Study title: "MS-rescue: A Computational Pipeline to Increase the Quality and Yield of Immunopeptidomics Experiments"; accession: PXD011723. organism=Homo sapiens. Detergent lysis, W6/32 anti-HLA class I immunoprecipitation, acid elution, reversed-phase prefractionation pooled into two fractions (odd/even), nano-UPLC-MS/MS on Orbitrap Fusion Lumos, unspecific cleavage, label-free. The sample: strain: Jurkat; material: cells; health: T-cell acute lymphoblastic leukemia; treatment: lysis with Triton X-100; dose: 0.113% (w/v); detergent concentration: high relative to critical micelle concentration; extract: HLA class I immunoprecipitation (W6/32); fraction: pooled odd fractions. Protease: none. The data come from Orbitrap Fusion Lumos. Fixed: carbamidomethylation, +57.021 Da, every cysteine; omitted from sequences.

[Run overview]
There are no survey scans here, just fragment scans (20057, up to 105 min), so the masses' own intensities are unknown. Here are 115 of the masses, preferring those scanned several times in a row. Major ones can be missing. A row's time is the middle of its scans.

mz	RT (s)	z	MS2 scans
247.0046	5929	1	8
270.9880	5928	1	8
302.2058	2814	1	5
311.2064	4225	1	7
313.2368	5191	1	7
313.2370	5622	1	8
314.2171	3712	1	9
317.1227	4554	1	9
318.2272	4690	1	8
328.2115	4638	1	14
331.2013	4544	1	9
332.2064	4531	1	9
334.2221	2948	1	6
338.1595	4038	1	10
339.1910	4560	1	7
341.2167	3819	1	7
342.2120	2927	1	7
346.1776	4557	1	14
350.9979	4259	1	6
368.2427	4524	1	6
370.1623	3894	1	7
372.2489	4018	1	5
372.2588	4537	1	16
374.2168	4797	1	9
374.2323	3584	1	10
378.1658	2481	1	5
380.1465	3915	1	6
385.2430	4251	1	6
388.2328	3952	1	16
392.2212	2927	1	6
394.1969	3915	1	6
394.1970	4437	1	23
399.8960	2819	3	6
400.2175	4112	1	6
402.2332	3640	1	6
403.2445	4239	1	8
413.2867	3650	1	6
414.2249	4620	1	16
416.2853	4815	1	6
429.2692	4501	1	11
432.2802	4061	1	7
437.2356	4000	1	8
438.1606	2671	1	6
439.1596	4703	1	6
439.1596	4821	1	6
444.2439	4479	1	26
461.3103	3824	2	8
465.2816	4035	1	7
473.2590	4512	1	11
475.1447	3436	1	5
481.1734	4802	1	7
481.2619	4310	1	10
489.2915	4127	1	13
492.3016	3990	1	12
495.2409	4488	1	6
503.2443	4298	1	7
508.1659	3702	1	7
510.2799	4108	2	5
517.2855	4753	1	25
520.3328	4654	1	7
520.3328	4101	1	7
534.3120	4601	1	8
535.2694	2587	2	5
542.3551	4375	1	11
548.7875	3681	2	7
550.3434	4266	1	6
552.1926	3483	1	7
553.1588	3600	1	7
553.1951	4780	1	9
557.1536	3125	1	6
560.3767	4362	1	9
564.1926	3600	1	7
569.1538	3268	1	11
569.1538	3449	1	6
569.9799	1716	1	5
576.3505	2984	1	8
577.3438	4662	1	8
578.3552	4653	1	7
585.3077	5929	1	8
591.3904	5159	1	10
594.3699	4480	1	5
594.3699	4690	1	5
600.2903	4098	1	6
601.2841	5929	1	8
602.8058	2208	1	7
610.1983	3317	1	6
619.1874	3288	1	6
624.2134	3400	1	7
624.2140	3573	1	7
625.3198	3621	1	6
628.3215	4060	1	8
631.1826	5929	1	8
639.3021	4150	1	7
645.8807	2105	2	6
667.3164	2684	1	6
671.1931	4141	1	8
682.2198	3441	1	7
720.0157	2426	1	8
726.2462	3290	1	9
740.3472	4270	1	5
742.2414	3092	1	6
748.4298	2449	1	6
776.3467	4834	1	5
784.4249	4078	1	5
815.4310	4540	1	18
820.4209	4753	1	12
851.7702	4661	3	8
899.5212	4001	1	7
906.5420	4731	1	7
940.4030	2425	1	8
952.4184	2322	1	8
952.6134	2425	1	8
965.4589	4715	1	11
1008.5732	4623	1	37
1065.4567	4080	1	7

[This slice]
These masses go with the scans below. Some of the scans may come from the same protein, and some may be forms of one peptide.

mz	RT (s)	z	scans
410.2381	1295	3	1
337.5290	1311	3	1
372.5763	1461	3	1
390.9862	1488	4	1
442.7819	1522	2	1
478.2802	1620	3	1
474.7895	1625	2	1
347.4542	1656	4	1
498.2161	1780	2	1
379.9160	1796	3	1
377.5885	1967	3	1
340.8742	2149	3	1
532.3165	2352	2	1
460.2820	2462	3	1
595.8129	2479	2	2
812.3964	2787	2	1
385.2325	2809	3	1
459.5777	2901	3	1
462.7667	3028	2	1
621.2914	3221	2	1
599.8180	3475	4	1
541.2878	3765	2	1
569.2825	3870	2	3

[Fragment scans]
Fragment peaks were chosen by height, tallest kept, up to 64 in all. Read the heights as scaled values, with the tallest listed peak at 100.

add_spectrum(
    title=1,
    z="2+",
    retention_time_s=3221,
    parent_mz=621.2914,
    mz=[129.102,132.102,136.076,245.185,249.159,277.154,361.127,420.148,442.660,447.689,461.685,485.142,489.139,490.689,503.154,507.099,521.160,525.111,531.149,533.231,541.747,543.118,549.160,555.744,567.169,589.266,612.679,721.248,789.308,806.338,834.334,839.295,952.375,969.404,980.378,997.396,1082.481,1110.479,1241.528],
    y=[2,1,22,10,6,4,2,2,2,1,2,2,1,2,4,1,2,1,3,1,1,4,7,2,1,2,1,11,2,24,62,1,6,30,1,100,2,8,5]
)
Assignments: -
Hits: no confident match

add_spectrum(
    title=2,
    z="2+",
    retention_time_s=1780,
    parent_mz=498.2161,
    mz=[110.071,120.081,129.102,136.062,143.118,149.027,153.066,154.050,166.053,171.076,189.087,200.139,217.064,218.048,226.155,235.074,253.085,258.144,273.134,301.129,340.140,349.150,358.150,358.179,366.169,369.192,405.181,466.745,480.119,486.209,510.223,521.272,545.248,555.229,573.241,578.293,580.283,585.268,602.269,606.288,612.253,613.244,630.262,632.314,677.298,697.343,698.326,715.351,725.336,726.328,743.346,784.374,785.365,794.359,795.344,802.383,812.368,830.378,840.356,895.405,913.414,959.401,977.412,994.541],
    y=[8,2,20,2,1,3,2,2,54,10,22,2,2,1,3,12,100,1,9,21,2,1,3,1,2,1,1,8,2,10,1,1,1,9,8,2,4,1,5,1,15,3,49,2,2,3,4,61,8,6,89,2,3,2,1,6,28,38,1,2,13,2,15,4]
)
Assignments: 166.053 y1 +M[Oxidation], 253.085 y2 +S, 366.169 y3 +I, 510.223 y5 +SG, 301.129 b2 +HY, 358.150 b3 +G, 486.209 b4 +Q, 573.241 b5 +S, 630.262 b6 +G, 743.346 b7 +I, 830.378 b8 +S, 189.087 y2-CH4SO, 235.074 y2-H2O, 405.181 y4-H2O, 677.298 y7-H2O, 840.356 y8-H2O, 340.140 b3-H2O, 555.229 b5-H2O, 612.253 b6-H2O, 725.336 b7-H2O, 812.368 b8-H2O, 273.134 a2, 545.248 a5, 602.269 a6, 715.351 a7, 802.383 a8, 258.144 int(SGI), 349.150 int(YGQ), 110.071 imm H
Hits:
#1 HYGQSGISM[Oxidation] (confidence 0.99)

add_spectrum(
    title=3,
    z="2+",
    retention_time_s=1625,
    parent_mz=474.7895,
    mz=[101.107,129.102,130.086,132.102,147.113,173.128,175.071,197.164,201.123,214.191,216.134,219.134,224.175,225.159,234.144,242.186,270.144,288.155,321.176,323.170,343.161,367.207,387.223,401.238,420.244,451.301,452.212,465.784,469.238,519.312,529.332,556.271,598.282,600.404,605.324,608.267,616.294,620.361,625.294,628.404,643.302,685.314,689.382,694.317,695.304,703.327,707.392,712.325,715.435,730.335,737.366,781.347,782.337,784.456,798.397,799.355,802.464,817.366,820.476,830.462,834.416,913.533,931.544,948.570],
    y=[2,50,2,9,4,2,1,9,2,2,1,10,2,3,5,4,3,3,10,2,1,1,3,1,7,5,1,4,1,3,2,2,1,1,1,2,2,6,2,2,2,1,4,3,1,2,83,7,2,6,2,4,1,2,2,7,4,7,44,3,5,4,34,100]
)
Assignments: 147.113 y1 +K, 234.144 y2 +S, 321.176 y3 +S, 420.244 y4 +V, 519.312 y5 +V, 620.361 y6 +T, 707.392 y7 +S, 820.476 y8 +I, 242.186 b2 +KI, 529.332 b5 +STV, 628.404 b6 +V, 715.435 b7 +S, 802.464 b8 +S, 129.102 y1-H2O, 130.086 y1-NH3, 216.134 y2-H2O, 689.382 y7-H2O, 224.175 b2-H2O, 225.159 b2-NH3, 784.456 b8-H2O, 101.107 a1, 214.191 a2, 600.404 a6, 465.784 precursor-H2O^2, 948.570 precursor, 270.144 int(STV-H2O), 288.155 int(STV), 387.223 int(STVV), 401.238 int(ISTV)
Hits:
#1 KISTVVSSK (confidence 0.99)

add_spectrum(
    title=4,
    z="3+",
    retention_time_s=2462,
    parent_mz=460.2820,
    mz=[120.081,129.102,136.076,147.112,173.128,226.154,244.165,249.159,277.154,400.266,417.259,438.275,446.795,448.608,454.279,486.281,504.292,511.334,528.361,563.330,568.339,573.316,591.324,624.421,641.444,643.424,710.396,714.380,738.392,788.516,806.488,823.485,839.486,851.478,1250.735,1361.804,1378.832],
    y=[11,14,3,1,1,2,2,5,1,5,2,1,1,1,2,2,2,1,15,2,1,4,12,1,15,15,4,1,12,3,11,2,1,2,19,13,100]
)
Assignments: 147.112 y1 +K, 244.165 y2 +P, 400.266 y3 +R, 528.361 y4 +K, 641.444 y5 +L, 788.516 y6 +F, 438.275 y7^2 +S, 417.259 b3 +RLF, 504.292 b4 +S, 591.324 b5 +S, 738.392 b6 +F, 851.478 b7 +L, 568.339 b9^2 +KR, 129.102 y1-H2O, 226.154 y2-H2O, 511.334 y4-NH3, 624.421 y5-NH3, 486.281 b4-H2O, 573.316 b5-H2O, 563.330 a5, 710.396 a6, 823.485 a7, 454.279 precursor-H2O^3, 1378.832 precursor, 120.081 imm F
Hits:
#1 RLFSSFLKRPK (confidence 0.99)

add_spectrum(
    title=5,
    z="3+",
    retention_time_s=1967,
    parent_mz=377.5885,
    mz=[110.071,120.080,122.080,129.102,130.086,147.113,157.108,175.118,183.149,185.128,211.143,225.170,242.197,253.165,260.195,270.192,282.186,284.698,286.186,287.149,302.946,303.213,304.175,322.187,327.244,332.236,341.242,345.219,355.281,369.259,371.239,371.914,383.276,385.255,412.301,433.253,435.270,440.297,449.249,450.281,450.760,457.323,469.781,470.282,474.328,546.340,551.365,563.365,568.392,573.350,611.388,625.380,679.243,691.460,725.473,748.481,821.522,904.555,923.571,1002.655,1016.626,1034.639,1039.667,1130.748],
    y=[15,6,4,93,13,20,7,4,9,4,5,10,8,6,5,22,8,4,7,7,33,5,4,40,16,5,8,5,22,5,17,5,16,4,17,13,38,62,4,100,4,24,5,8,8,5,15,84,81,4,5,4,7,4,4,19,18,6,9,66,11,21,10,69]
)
Assignments: 147.113 y1 +K, 303.213 y2 +R, 450.281 y3 +F, 563.365 y4 +I, 282.186 y4^2, 691.460 y5 +K, 748.481 y6 +G, 270.192 b2 +RL, 383.276 b3 +L, 440.297 b4 +G, 568.392 b5 +K, 284.698 b5^2, 341.242 b6^2 +I, 129.102 y1-H2O, 130.086 y1-NH3, 286.186 y2-NH3, 433.253 y3-NH3, 546.340 y4-NH3, 253.165 b2-NH3, 551.365 b5-NH3, 332.236 b6-H2O^2, 242.197 a2, 355.281 a3, 412.301 a4, 371.914 precursor-NH3^3, 1130.748 precursor, 304.175 int(FR), 120.080 imm F
Hits:
#1 RLLGKIFRK (confidence 0.99)

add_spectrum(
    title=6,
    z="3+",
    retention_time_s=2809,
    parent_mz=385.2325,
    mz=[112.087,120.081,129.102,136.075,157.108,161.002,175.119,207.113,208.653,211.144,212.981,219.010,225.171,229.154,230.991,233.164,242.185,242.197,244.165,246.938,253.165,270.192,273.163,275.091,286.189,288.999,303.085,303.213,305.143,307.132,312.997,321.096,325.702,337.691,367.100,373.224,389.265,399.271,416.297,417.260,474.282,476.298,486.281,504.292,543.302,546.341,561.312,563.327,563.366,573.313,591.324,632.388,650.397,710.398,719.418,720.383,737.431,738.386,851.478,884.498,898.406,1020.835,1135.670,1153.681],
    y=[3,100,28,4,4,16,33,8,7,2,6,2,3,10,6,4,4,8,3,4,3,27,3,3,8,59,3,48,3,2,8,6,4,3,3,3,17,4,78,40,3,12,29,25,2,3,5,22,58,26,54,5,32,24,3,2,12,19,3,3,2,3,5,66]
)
Relative to scan 4, the neutral mass is about 225.15 Da lighter. Shared peaks include that scan's b3, b4, b5, b6 and b7. Moved by the same mass, divided by the ion's charge: scan 4's y3 to 175.119 (y1 here), y4 to 303.213 (y2 here), y5 to 416.297 (y3 here), y6 to 563.366 (y4 here), y7^2 to 325.702 (y5^2 here).
Assignments: 175.119 y1 +R, 303.213 y2 +K, 416.297 y3 +L, 208.653 y3^2, 563.366 y4 +F, 650.397 y5 +S, 325.702 y5^2, 737.431 y6 +S, 884.498 y7 +F, 270.192 b2 +RL, 417.260 b3 +F, 504.292 b4 +S, 591.324 b5 +S, 738.386 b6 +F, 851.478 b7 +L, 157.108 y1-H2O, 286.189 y2-NH3, 399.271 y3-NH3, 546.341 y4-NH3, 632.388 y5-H2O, 719.418 y6-H2O, 253.165 b2-NH3, 486.281 b4-H2O, 573.313 b5-H2O, 720.383 b6-H2O, 242.197 a2, 389.265 a3, 476.298 a4, 563.327 a5, 710.398 a6, 1153.681 precursor, 242.185 int(LK), 112.087 imm R-NH3, 120.081 imm F
Hits:
#1 RLFSSFLKR (confidence 0.99)

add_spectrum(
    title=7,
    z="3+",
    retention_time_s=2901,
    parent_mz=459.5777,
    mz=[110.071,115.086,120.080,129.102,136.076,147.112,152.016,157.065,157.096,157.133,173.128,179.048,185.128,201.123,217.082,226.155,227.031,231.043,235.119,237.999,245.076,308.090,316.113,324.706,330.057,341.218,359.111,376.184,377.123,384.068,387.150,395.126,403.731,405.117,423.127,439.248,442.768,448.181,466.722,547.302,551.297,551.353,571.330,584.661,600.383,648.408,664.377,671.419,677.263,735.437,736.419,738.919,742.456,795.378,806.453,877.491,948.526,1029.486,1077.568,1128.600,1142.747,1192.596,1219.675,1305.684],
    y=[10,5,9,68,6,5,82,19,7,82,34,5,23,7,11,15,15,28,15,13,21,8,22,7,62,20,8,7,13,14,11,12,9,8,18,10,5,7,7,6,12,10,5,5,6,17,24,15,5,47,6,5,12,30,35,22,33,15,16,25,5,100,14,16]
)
Assignments: 147.112 y1 +K, 551.297 y4 +TRM[Oxidation], 664.377 y5 +L, 806.453 y7 +AA, 403.731 y7^2, 877.491 y8 +A, 439.248 y8^2, 948.526 y9 +A, 1077.568 y10 +E, 1192.596 y11 +D, 1305.684 y12 +L, 185.128 b2 +AL, 129.102 y1-H2O, 600.383 y5-CH4SO, 671.419 y6-CH4SO, 742.456 y7-CH4SO, 1128.600 y11-CH4SO, 157.133 a2, 316.113 int(DEA), 387.150 int(DEAA)
Hits:
#1 ALDEAAAALTRM[Oxidation]K (confidence 0.99)

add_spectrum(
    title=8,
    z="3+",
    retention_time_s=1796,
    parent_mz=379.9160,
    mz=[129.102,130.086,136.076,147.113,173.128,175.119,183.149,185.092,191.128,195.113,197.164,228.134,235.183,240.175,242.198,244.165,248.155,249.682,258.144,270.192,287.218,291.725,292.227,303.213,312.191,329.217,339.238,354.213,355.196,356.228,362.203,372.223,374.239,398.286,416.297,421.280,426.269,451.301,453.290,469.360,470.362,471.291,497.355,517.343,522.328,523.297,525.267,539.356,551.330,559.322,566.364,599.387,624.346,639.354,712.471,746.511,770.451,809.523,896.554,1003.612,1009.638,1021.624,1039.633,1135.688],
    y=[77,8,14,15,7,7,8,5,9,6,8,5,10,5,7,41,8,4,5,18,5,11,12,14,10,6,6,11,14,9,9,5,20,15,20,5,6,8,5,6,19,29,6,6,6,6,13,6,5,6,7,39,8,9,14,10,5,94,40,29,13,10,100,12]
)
Assignments: 147.113 y1 +K, 244.165 y2 +P, 372.223 y3 +Q, 471.291 y4 +V, 599.387 y5 +K, 712.471 y6 +L, 809.523 y7 +P, 896.554 y8 +S, 1009.638 y9 +L, 329.217 b3 +KLS, 426.269 b4 +P, 539.356 b5 +L, 129.102 y1-H2O, 130.086 y1-NH3, 354.213 y3-H2O, 355.196 y3-NH3, 312.191 b3-NH3, 522.328 b5-NH3, 374.239 precursor-NH3^3, 339.238 int(PLK), 356.228 int(KVQ), 566.364 int(PLKVQ)
Hits:
#1 KLSPLKVQPK (confidence 0.99)
Likely also present: RLKVLYSQK (3+), giving 270.192 b2, 362.203 y3, 398.286 b3, 497.355 b4, 525.267 y4

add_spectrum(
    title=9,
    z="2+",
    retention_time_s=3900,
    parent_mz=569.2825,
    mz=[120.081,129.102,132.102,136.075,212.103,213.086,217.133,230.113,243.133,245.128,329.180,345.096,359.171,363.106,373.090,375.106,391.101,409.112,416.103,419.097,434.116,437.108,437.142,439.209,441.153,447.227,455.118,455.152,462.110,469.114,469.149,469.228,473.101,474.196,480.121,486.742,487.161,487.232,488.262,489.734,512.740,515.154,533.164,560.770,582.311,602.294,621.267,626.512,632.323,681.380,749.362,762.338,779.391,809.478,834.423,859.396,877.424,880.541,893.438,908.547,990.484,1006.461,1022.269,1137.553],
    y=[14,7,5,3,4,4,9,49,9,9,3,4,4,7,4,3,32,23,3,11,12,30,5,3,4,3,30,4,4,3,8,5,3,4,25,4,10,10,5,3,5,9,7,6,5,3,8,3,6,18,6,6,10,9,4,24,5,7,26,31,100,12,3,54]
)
Assignments: 132.102 y1 +L, 632.323 y5, 779.391 y6 +F, 893.438 y7 +N, 990.484 y8 +P, 245.128 b2 +FP, 359.171 b3 +N, 621.267 b5 +FD, 749.362 b6 +K, 877.424 b7 +Q, 439.209 b7^2, 1006.461 b8 +E, 243.133 y2-H2O, 486.742 y8-H2O^2, 487.232 y8-NH3^2, 217.133 a2, 560.770 precursor-NH3^2, 1137.553 precursor, 474.196 int(PNFD), 602.294 int(PNFDK), 120.081 imm F
Hits:
#1 FPNFDKQEL (confidence 0.99)

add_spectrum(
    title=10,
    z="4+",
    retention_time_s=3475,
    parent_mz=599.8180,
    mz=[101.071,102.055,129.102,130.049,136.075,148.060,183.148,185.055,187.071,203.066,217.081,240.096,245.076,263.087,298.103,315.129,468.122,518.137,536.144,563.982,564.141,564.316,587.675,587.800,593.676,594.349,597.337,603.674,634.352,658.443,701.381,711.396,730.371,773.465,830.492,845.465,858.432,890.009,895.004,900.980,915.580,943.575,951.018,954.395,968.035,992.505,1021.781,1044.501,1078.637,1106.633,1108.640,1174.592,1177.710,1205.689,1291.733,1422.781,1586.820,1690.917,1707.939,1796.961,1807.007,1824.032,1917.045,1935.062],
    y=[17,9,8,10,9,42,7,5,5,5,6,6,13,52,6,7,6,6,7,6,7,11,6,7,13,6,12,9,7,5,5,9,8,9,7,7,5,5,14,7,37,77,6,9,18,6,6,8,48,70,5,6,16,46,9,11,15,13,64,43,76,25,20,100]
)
Assignments: 148.060 y1 +E, 263.087 y2 +D, 658.443 b5, 773.465 b6 +D, 830.492 b7 +G, 943.575 b8 +I, 1106.633 b9 +Y, 1205.689 b10 +V, 711.396 b12^2 +SE, 1707.939 b15 +KGT, 1807.007 b16 +V, 1935.062 b17 +Q, 968.035 b17^2, 130.049 y1-H2O, 245.076 y2-H2O, 594.349 b10-H2O^2, 1690.917 b15-NH3, 845.465 b15-H2O^2, 895.004 b16-H2O^2, 1917.045 b17-H2O, 915.580 a8, 1078.637 a9, 1177.710 a10, 187.071 int(AD), 217.081 int(SE), 315.129 int(QAD), 101.071 imm Q, 102.055 imm E, 136.075 imm Y
Hits:
#1 IRKFLDGIYVSEKGTVQQADE (confidence 0.99)

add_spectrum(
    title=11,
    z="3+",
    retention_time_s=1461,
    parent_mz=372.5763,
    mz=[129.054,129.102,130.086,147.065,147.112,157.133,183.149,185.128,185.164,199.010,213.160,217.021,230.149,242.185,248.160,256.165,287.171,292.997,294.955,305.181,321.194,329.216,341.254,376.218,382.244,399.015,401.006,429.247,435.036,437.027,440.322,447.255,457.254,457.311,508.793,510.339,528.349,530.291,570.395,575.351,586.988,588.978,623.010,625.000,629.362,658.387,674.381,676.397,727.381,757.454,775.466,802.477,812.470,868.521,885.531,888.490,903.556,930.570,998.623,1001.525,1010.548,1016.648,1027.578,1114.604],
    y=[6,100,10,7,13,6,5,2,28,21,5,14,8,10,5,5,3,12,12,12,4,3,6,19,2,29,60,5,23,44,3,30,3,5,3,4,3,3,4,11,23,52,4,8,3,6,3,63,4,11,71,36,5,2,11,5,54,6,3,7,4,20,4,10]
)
Assignments: 147.112 y1 +K, 248.160 y2 +T, 305.181 y3 +G, 376.218 y4 +A, 447.255 y5 +A, 575.351 y6 +K, 676.397 y7 +T, 775.466 y8 +V, 903.556 y9 +K, 1016.648 y10 +L, 213.160 b2 +VL, 341.254 b3 +K, 440.322 b4 +V, 129.102 y1-H2O, 130.086 y1-NH3, 230.149 y2-H2O, 287.171 y3-H2O, 429.247 y5-H2O, 658.387 y7-H2O, 757.454 y8-H2O, 185.164 a2, 242.185 int(LK), 329.216 int(KVT), 457.311 int(KVTK)
Hits:
#1 VLKVTKAAGTK (confidence 0.99)

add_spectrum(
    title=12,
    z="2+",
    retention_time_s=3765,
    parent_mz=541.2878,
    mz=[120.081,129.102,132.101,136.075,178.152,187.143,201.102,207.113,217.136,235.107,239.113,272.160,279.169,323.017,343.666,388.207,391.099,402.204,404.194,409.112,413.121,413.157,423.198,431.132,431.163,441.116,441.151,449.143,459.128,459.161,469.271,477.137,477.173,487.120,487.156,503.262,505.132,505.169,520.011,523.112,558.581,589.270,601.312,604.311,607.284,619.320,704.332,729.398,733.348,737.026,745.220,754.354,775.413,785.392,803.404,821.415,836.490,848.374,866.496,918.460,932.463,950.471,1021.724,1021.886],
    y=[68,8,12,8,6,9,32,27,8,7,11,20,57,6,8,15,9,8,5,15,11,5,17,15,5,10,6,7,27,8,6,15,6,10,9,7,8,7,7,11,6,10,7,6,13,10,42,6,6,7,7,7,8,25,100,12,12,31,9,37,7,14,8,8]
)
Assignments: 132.101 y1 +L, 279.169 y2 +F, 423.198 b4, 607.284 b6 +PS, 704.332 b7 +P, 803.404 b8 +V, 402.204 b8^2, 950.471 b9 +F, 589.270 b6-H2O, 343.666 b7-H2O^2, 785.392 b8-H2O, 932.463 b9-H2O, 239.113 int(HT), 120.081 imm F
Hits:
#1 SPHTPSPVFL (confidence 0.99)

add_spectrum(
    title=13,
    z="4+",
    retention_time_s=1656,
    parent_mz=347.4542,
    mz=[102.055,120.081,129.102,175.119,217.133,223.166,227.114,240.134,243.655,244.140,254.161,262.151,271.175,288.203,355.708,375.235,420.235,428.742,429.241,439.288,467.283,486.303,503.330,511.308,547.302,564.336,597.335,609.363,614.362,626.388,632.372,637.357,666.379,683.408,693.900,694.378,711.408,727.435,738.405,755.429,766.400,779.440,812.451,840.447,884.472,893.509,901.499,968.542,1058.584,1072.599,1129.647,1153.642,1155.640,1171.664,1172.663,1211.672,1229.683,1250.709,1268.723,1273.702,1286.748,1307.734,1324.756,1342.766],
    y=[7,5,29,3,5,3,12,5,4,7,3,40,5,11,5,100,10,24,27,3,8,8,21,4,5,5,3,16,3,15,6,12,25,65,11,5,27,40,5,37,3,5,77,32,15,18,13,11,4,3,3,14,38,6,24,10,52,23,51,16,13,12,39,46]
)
Assignments: 288.203 y2 +RL, 375.235 y3 +S, 503.330 y4 +K, 632.372 y5 +E, 779.440 y6 +F, 511.308 b4, 755.429 b6 +PF, 884.472 b7 +E, 271.175 y2-NH3, 486.303 y4-NH3, 243.655 y4-NH3^2, 614.362 y5-H2O, 1171.664 y9-NH3, 1268.723 y10-NH3, 738.405 b6-NH3, 727.435 a6, 693.900 precursor^2, 102.055 imm E, 120.081 imm F
Hits:
#1 TPRRPFEKSRL (confidence 0.99)

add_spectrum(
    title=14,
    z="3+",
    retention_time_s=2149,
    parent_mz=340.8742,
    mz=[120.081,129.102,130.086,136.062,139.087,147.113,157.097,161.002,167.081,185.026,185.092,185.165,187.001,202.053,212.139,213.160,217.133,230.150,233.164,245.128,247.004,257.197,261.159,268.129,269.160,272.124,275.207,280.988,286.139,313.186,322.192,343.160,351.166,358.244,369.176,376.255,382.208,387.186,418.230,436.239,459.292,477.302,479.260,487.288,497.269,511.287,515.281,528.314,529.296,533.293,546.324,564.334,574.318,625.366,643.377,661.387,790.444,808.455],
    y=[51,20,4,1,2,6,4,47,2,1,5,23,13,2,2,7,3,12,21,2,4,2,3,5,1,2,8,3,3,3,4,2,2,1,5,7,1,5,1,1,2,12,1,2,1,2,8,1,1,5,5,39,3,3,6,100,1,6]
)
Assignments: 147.113 y1 +K, 275.207 y2 +K, 376.255 y3 +T, 477.302 y4 +T, 564.334 y5 +S, 661.387 y6 +P, 808.455 y7 +F, 213.160 b2 +VL, 129.102 y1-H2O, 130.086 y1-NH3, 257.197 y2-H2O, 358.244 y3-H2O, 459.292 y4-H2O, 230.150 y4-H2O^2, 546.324 y5-H2O, 643.377 y6-H2O, 322.192 y6-H2O^2, 790.444 y7-H2O, 185.165 a2, 157.097 int(PS-CO), 167.081 int(PS-H2O), 185.092 int(PS), 217.133 int(FP-CO), 233.164 int(LF-CO), 245.128 int(FP), 261.159 int(LF), 268.129 int(PST-H2O), 286.139 int(PST), 387.186 int(PSTT), 418.230 int(STTK), 515.281 int(PSTTK), 120.081 imm F
Hits:
#1 VLFPSTTKK (confidence 0.99)

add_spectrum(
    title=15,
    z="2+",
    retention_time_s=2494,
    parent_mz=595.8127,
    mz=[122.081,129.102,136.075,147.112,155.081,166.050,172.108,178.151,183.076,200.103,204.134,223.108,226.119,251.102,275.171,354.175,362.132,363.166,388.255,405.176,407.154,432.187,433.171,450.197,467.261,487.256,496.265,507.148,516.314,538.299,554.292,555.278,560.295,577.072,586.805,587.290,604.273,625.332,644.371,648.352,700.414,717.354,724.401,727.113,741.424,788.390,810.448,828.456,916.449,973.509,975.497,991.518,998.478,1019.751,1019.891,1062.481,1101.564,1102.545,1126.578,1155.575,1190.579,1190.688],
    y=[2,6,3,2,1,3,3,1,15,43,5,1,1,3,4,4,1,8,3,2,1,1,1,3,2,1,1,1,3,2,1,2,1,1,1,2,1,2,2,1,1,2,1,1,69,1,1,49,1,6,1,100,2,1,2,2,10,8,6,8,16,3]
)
Assignments: 147.112 y1 +K, 204.134 y2 +G, 275.171 y3 +A, 388.255 y4 +L, 516.314 y5 +Q, 644.371 y6 +Q, 741.424 y7 +P, 828.456 y8 +S, 991.518 y9 +Y, 496.265 y9^2, 560.295 y10^2 +Q, 200.103 b2 +AQ, 363.166 b3 +Y, 450.197 b4 +S, 916.449 b8, 129.102 y1-H2O, 724.401 y7-NH3, 810.448 y8-H2O, 973.509 y9-H2O, 487.256 y9-H2O^2, 1101.564 y10-H2O, 1102.545 y10-NH3, 183.076 b2-NH3, 432.187 b4-H2O, 433.171 b4-NH3, 172.108 a2, 586.805 precursor-H2O^2, 223.108 int(YS-CO), 226.119 int(PQ), 251.102 int(YS), 354.175 int(PQQ), 467.261 int(PQQL), 538.299 int(PQQLA), 136.075 imm Y
Hits:
#1 AQYSPQQLAGK (confidence 0.99)

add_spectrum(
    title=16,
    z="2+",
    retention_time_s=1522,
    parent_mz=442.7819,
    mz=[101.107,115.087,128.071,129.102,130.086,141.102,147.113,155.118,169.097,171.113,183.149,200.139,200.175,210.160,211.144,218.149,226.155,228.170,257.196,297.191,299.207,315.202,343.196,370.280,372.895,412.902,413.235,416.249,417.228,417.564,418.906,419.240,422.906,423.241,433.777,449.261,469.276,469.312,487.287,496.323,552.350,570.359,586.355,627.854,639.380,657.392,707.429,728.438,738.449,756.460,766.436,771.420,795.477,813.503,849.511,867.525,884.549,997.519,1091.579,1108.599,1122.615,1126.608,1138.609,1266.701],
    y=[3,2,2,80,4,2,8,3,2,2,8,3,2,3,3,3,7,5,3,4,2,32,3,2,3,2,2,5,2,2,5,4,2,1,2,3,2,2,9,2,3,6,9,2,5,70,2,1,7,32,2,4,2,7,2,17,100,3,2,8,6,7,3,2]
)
Assignments: 147.113 y1 +K, 218.149 y2 +A, 315.202 y3 +P, 416.249 y4 +T, 487.287 y5 +A, 586.355 y6 +V, 657.392 y7 +A, 756.460 y8 +V, 228.170 b2 +KV, 299.207 b3 +A, 469.312 b5 +VA, 570.359 b6 +T, 738.449 b8 +PA, 129.102 y1-H2O, 130.086 y1-NH3, 200.139 y2-H2O, 297.191 y3-H2O, 469.276 y5-H2O, 639.380 y7-H2O, 210.160 b2-H2O, 211.144 b2-NH3, 226.155 b5-H2O^2, 552.350 b6-H2O, 101.107 a1, 200.175 a2, 433.777 precursor-H2O^2, 884.549 precursor, 141.102 int(PA-CO), 169.097 int(PA), 171.113 int(VA), 343.196 int(AVAT)
Hits:
#1 KVAVATPAK (confidence 0.99)

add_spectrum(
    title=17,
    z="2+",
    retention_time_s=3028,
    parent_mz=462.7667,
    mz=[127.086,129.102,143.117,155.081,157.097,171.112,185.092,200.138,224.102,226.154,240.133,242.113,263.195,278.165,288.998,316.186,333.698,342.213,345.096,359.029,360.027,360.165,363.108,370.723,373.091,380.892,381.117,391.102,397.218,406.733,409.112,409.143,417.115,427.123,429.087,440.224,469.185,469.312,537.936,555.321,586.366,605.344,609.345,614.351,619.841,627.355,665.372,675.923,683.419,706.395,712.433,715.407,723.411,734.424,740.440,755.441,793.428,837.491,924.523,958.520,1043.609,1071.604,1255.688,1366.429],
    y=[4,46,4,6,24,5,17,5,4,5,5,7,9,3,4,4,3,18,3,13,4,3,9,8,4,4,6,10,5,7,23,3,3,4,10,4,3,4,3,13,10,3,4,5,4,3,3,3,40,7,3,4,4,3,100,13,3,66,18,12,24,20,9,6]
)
Assignments: 586.366 y5, 683.419 y6 +P, 342.213 y6^2, 740.440 y7 +G, 370.723 y7^2, 837.491 y8 +P, 185.092 b2 +SP, 242.113 b3 +G, 665.372 b7, 793.428 b8 +Q, 397.218 b8^2, 333.698 y6-NH3^2, 723.411 y7-NH3, 224.102 b3-H2O, 157.097 a2, 924.523 precursor, 127.086 int(PG-CO), 155.081 int(PG)
Hits:
#1 SPGPGRLQL (confidence 0.99)

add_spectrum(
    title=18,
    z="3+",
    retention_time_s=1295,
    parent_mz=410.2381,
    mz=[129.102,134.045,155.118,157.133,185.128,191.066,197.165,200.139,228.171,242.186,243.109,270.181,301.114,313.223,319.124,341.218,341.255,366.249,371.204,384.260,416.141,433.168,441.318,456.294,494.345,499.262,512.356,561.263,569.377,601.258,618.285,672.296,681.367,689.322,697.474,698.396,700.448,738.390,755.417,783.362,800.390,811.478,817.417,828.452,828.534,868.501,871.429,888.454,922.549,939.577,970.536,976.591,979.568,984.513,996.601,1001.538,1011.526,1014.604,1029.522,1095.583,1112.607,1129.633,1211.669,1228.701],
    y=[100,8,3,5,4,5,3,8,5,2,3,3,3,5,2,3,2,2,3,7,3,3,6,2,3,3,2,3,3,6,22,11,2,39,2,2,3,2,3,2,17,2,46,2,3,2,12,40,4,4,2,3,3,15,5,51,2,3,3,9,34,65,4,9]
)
Assignments: 134.045 y1 +D, 191.066 y2 +G, 319.124 y3 +Q, 433.168 y4 +N, 561.263 y5 +K, 618.285 y6 +G, 689.322 y7 +A, 817.417 y8 +K, 888.454 y9 +A, 1001.538 y10 +L, 1129.633 y11 +K, 228.171 b2 +VK, 341.255 b3 +L, 301.114 y3-H2O, 416.141 y4-NH3, 601.258 y6-NH3, 672.296 y7-NH3, 800.390 y8-NH3, 871.429 y9-NH3, 984.513 y10-NH3, 1112.607 y11-NH3, 1228.701 precursor, 157.133 int(LA-CO), 185.128 int(LA), 200.139 int(AK), 242.186 int(KL), 243.109 int(NQ), 313.223 int(KLA), 371.204 int(KNQ), 384.260 int(LAKA), 441.318 int(KLAK)
Hits:
#1 VKLAKAGKNQGD (confidence 0.99)

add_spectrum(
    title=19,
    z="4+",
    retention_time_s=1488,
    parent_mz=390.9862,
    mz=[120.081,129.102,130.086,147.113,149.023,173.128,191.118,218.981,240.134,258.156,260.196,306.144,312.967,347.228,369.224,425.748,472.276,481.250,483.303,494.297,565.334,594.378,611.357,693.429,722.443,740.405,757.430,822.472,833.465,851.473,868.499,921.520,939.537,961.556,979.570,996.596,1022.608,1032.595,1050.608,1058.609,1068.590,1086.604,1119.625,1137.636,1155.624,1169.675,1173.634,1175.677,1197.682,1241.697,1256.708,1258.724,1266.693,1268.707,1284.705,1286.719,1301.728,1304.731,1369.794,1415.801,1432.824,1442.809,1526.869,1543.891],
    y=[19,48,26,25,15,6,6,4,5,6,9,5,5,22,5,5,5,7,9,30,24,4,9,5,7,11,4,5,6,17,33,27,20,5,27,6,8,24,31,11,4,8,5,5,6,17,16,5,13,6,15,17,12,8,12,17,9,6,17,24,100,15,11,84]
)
Assignments: 147.113 y1 +K, 260.196 y2 +L, 347.228 y3 +S, 494.297 y4 +F, 565.334 y5 +A, 693.429 y6 +K, 822.472 y7 +E, 1175.677 y10 +PKQ, 1432.824 y12 +TR, 483.303 b4, 868.499 b7 +KQE, 996.596 b8 +K, 1301.728 b11 +AFS, 472.276 b12^3 +L, 129.102 y1-H2O, 130.086 y1-NH3, 1415.801 y12-NH3, 369.224 b3-NH3, 851.473 b7-NH3, 425.748 b7-H2O^2, 979.570 b8-NH3, 1050.608 b9-NH3, 1197.682 b10-NH3, 1284.705 b11-NH3, 258.156 int(TR), 306.144 int(AFS), 120.081 imm F
Hits:
#1 KTRPKQEKAFSLK (confidence 0.99)

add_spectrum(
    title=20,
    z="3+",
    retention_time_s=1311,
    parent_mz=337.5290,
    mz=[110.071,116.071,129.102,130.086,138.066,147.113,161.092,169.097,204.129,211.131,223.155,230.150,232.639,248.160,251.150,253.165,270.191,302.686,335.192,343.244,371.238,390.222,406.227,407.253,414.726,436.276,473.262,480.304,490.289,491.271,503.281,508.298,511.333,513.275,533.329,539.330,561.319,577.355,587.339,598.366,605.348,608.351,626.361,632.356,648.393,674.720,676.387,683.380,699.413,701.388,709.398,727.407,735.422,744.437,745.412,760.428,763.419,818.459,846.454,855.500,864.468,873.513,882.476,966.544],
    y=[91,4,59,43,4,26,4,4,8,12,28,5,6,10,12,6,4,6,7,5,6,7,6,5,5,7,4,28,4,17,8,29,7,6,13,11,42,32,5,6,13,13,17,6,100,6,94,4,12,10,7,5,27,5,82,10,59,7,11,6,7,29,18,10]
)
Assignments: 147.113 y1 +K, 248.160 y2 +T, 335.192 y3 +S, 406.227 y4 +A, 503.281 y5 +P, 760.428 y7 +RT, 873.513 y8 +I, 251.150 b2 +HI, 407.253 b3 +R, 204.129 b3^2, 508.298 b4 +T, 605.348 b5 +P, 676.387 b6 +A, 763.419 b7 +S, 864.468 b8 +T, 129.102 y1-H2O, 130.086 y1-NH3, 230.150 y2-H2O, 116.071 y2-NH3^2, 855.500 y8-H2O, 390.222 b3-NH3, 490.289 b4-H2O, 491.271 b4-NH3, 587.339 b5-H2O, 745.412 b7-H2O, 846.454 b8-H2O, 223.155 a2, 480.304 a4, 577.355 a5, 648.393 a6, 735.422 a7, 169.097 int(PA), 270.191 int(IR), 371.238 int(IRT), 110.071 imm H
Hits:
#1 HIRTPASTK (confidence 0.99)

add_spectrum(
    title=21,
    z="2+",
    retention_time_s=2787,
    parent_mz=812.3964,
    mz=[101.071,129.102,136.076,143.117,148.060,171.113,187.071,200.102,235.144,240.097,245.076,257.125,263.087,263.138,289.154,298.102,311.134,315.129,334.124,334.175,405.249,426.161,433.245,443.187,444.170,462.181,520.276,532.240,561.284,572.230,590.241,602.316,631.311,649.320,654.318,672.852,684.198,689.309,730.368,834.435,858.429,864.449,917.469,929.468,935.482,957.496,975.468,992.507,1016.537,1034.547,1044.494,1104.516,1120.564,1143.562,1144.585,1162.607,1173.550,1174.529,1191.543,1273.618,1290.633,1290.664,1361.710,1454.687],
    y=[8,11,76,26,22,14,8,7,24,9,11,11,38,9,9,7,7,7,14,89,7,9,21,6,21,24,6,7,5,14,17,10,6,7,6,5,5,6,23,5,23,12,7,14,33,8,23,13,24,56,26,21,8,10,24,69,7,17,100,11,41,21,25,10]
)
Relative to scan 10, this peptide measures about 772.46 Da lighter. Recurring here: scan 10's y1 and y2. Moved by the same mass: that scan's b8 to 171.113 (b2 here), b9 to 334.175 (b3 here), b15 to 935.482 (b9 here), b16 to 1034.547 (b10 here), b17 to 1162.607 (b11 here).
Assignments: 148.060 y1 +E, 263.087 y2 +D, 334.124 y3 +A, 462.181 y4 +Q, 590.241 y5 +Q, 689.309 y6 +V, 975.468 y9 +KGT, 1104.516 y10 +E, 1191.543 y11 +S, 171.113 b2 +GI, 334.175 b3 +Y, 433.245 b4 +V, 520.276 b5 +S, 649.320 b6 +E, 834.435 b8 +KG, 935.482 b9 +T, 1034.547 b10 +V, 1162.607 b11 +Q, 1290.664 b12 +Q, 1361.710 b13 +A, 245.076 y2-H2O, 444.170 y4-H2O, 572.230 y5-H2O, 1174.529 y11-NH3, 631.311 b6-H2O, 917.469 b9-H2O, 1016.537 b10-H2O, 143.117 a2, 405.249 a4, 187.071 int(AD), 200.102 int(QA), 235.144 int(YV-CO), 257.125 int(QQ), 263.138 int(YV), 315.129 int(QAD), 443.187 int(QQAD), 101.071 imm Q, 136.076 imm Y
Hits:
#1 GIYVSEKGTVQQADE (confidence 0.99)

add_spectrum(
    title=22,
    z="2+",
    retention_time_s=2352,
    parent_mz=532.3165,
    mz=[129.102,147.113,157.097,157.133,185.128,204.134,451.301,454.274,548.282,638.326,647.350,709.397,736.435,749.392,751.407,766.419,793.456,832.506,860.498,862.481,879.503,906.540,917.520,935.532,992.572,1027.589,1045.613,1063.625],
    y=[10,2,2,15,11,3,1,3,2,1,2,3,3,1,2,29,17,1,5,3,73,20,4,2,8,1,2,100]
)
Assignments: 147.113 y1 +K, 204.134 y2 +G, 709.397 y6, 766.419 y7 +G, 879.503 y8 +L, 185.128 b2 +AI, 860.498 b8, 917.520 b9 +G, 129.102 y1-H2O, 749.392 y7-NH3, 862.481 y8-NH3, 157.133 a2, 832.506 a8, 1063.625 precursor, 157.097 int(VG)
Hits:
#1 AILGYRSVGK (confidence 0.99)

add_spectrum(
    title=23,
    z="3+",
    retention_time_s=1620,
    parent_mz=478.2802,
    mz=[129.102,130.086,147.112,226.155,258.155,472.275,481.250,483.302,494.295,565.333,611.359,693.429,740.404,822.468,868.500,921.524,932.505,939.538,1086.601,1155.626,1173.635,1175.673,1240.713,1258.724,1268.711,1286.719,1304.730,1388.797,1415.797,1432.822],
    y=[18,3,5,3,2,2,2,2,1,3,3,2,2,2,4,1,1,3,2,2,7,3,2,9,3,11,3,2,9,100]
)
Against scan 19, this peptide measures about 128.10 Da lighter. Shared peaks include scan 19's y1, y4, y5, y6, y7 and y10. Shifted by that mass: scan 19's b7 to 740.404 (b6 here), b8 to 868.500 (b7 here), b11 to 1173.635 (b10 here).
Assignments: 147.112 y1 +K, 494.295 y4 +FSL, 565.333 y5 +A, 693.429 y6 +K, 822.468 y7 +E, 1175.673 y10 +PKQ, 258.155 b2 +TR, 483.302 b4 +PK, 611.359 b5 +Q, 740.404 b6 +E, 868.500 b7 +K, 939.538 b8 +A, 1086.601 b9 +F, 1173.635 b10 +S, 1286.719 b11 +L, 129.102 y1-H2O, 130.086 y1-NH3, 921.524 b8-H2O, 1155.626 b10-H2O, 1268.711 b11-H2O, 1258.724 a11, 472.275 precursor-H2O^3, 1432.822 precursor
Hits:
#1 TRPKQEKAFSLK (confidence 0.99)

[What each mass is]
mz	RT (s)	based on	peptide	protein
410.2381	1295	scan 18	VKLAKAGKNQGD	NCL
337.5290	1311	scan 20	HIRTPASTK	ANKHD1
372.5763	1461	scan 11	VLKVTKAAGTK	RPS11
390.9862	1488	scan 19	KTRPKQEKAFSLK	MTDH
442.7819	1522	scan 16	KVAVATPAK	NCL
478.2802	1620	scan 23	TRPKQEKAFSLK	MTDH
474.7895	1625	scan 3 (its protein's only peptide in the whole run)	KISTVVSSK	SRP14 (rests on one peptide)
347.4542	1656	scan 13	TPRRPFEKSRL	RPS9
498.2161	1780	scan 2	HYGQSGISM[Oxidation]	STAT6
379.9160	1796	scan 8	KLSPLKVQPK	IREB2
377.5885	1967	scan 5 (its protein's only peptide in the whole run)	RLLGKIFRK	PNMA2 (rests on one peptide)
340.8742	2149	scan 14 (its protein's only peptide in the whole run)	VLFPSTTKK	POLR1G (rests on one peptide)
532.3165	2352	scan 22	AILGYRSVGK	RHEB
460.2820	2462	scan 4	RLFSSFLKRPK	EPB41
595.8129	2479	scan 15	AQYSPQQLAGK	HMGCS1
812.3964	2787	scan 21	GIYVSEKGTVQQADE	RPL9
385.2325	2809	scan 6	RLFSSFLKR	EPB41
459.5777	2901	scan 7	ALDEAAAALTRM[Oxidation]K	ANKHD1
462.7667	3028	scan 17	SPGPGRLQL	CD1E (or a close relative)
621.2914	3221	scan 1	no label	-
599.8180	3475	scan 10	IRKFLDGIYVSEKGTVQQADE	RPL9
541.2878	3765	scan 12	SPHTPSPVFL	CD1E
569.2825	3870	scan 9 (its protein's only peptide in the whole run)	FPNFDKQEL	SMARCAD1 (rests on one peptide)

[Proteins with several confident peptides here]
- Scans 4 and 6: 2 peptides of Protein 4.1 (EPB41, P11171). These scans cover residues 81-91 of its 864 residues.
- Scans 7 and 20: 2 peptides of Ankyrin repeat and KH domain-containing protein 1 (ANKHD1, Q8IWZ3). These scans cover residues 182-194 and 1778-1786 of its 2542 residues.
- Scans 10 and 21: 2 peptides of Large ribosomal subunit protein uL6 (RPL9, P32969). These scans cover residues 172-192 of its 192 residues.
- Scans 12 and 17: 2 peptides of T-cell surface glycoprotein CD1e, membrane-associated (CD1E, P15812). These scans cover residues 220-228 and 340-349 of its 388 residues. 1 of the peptides could also come from a close relative.
- Scans 16 and 18: 2 peptides of Nucleolin (NCL, P19338). These scans cover residues 2-13 and 71-79 of its 710 residues.
- Scans 19 and 23: 2 peptides of Protein LYRIC (MTDH, Q86UE4). These scans cover residues 479-491 of its 582 residues.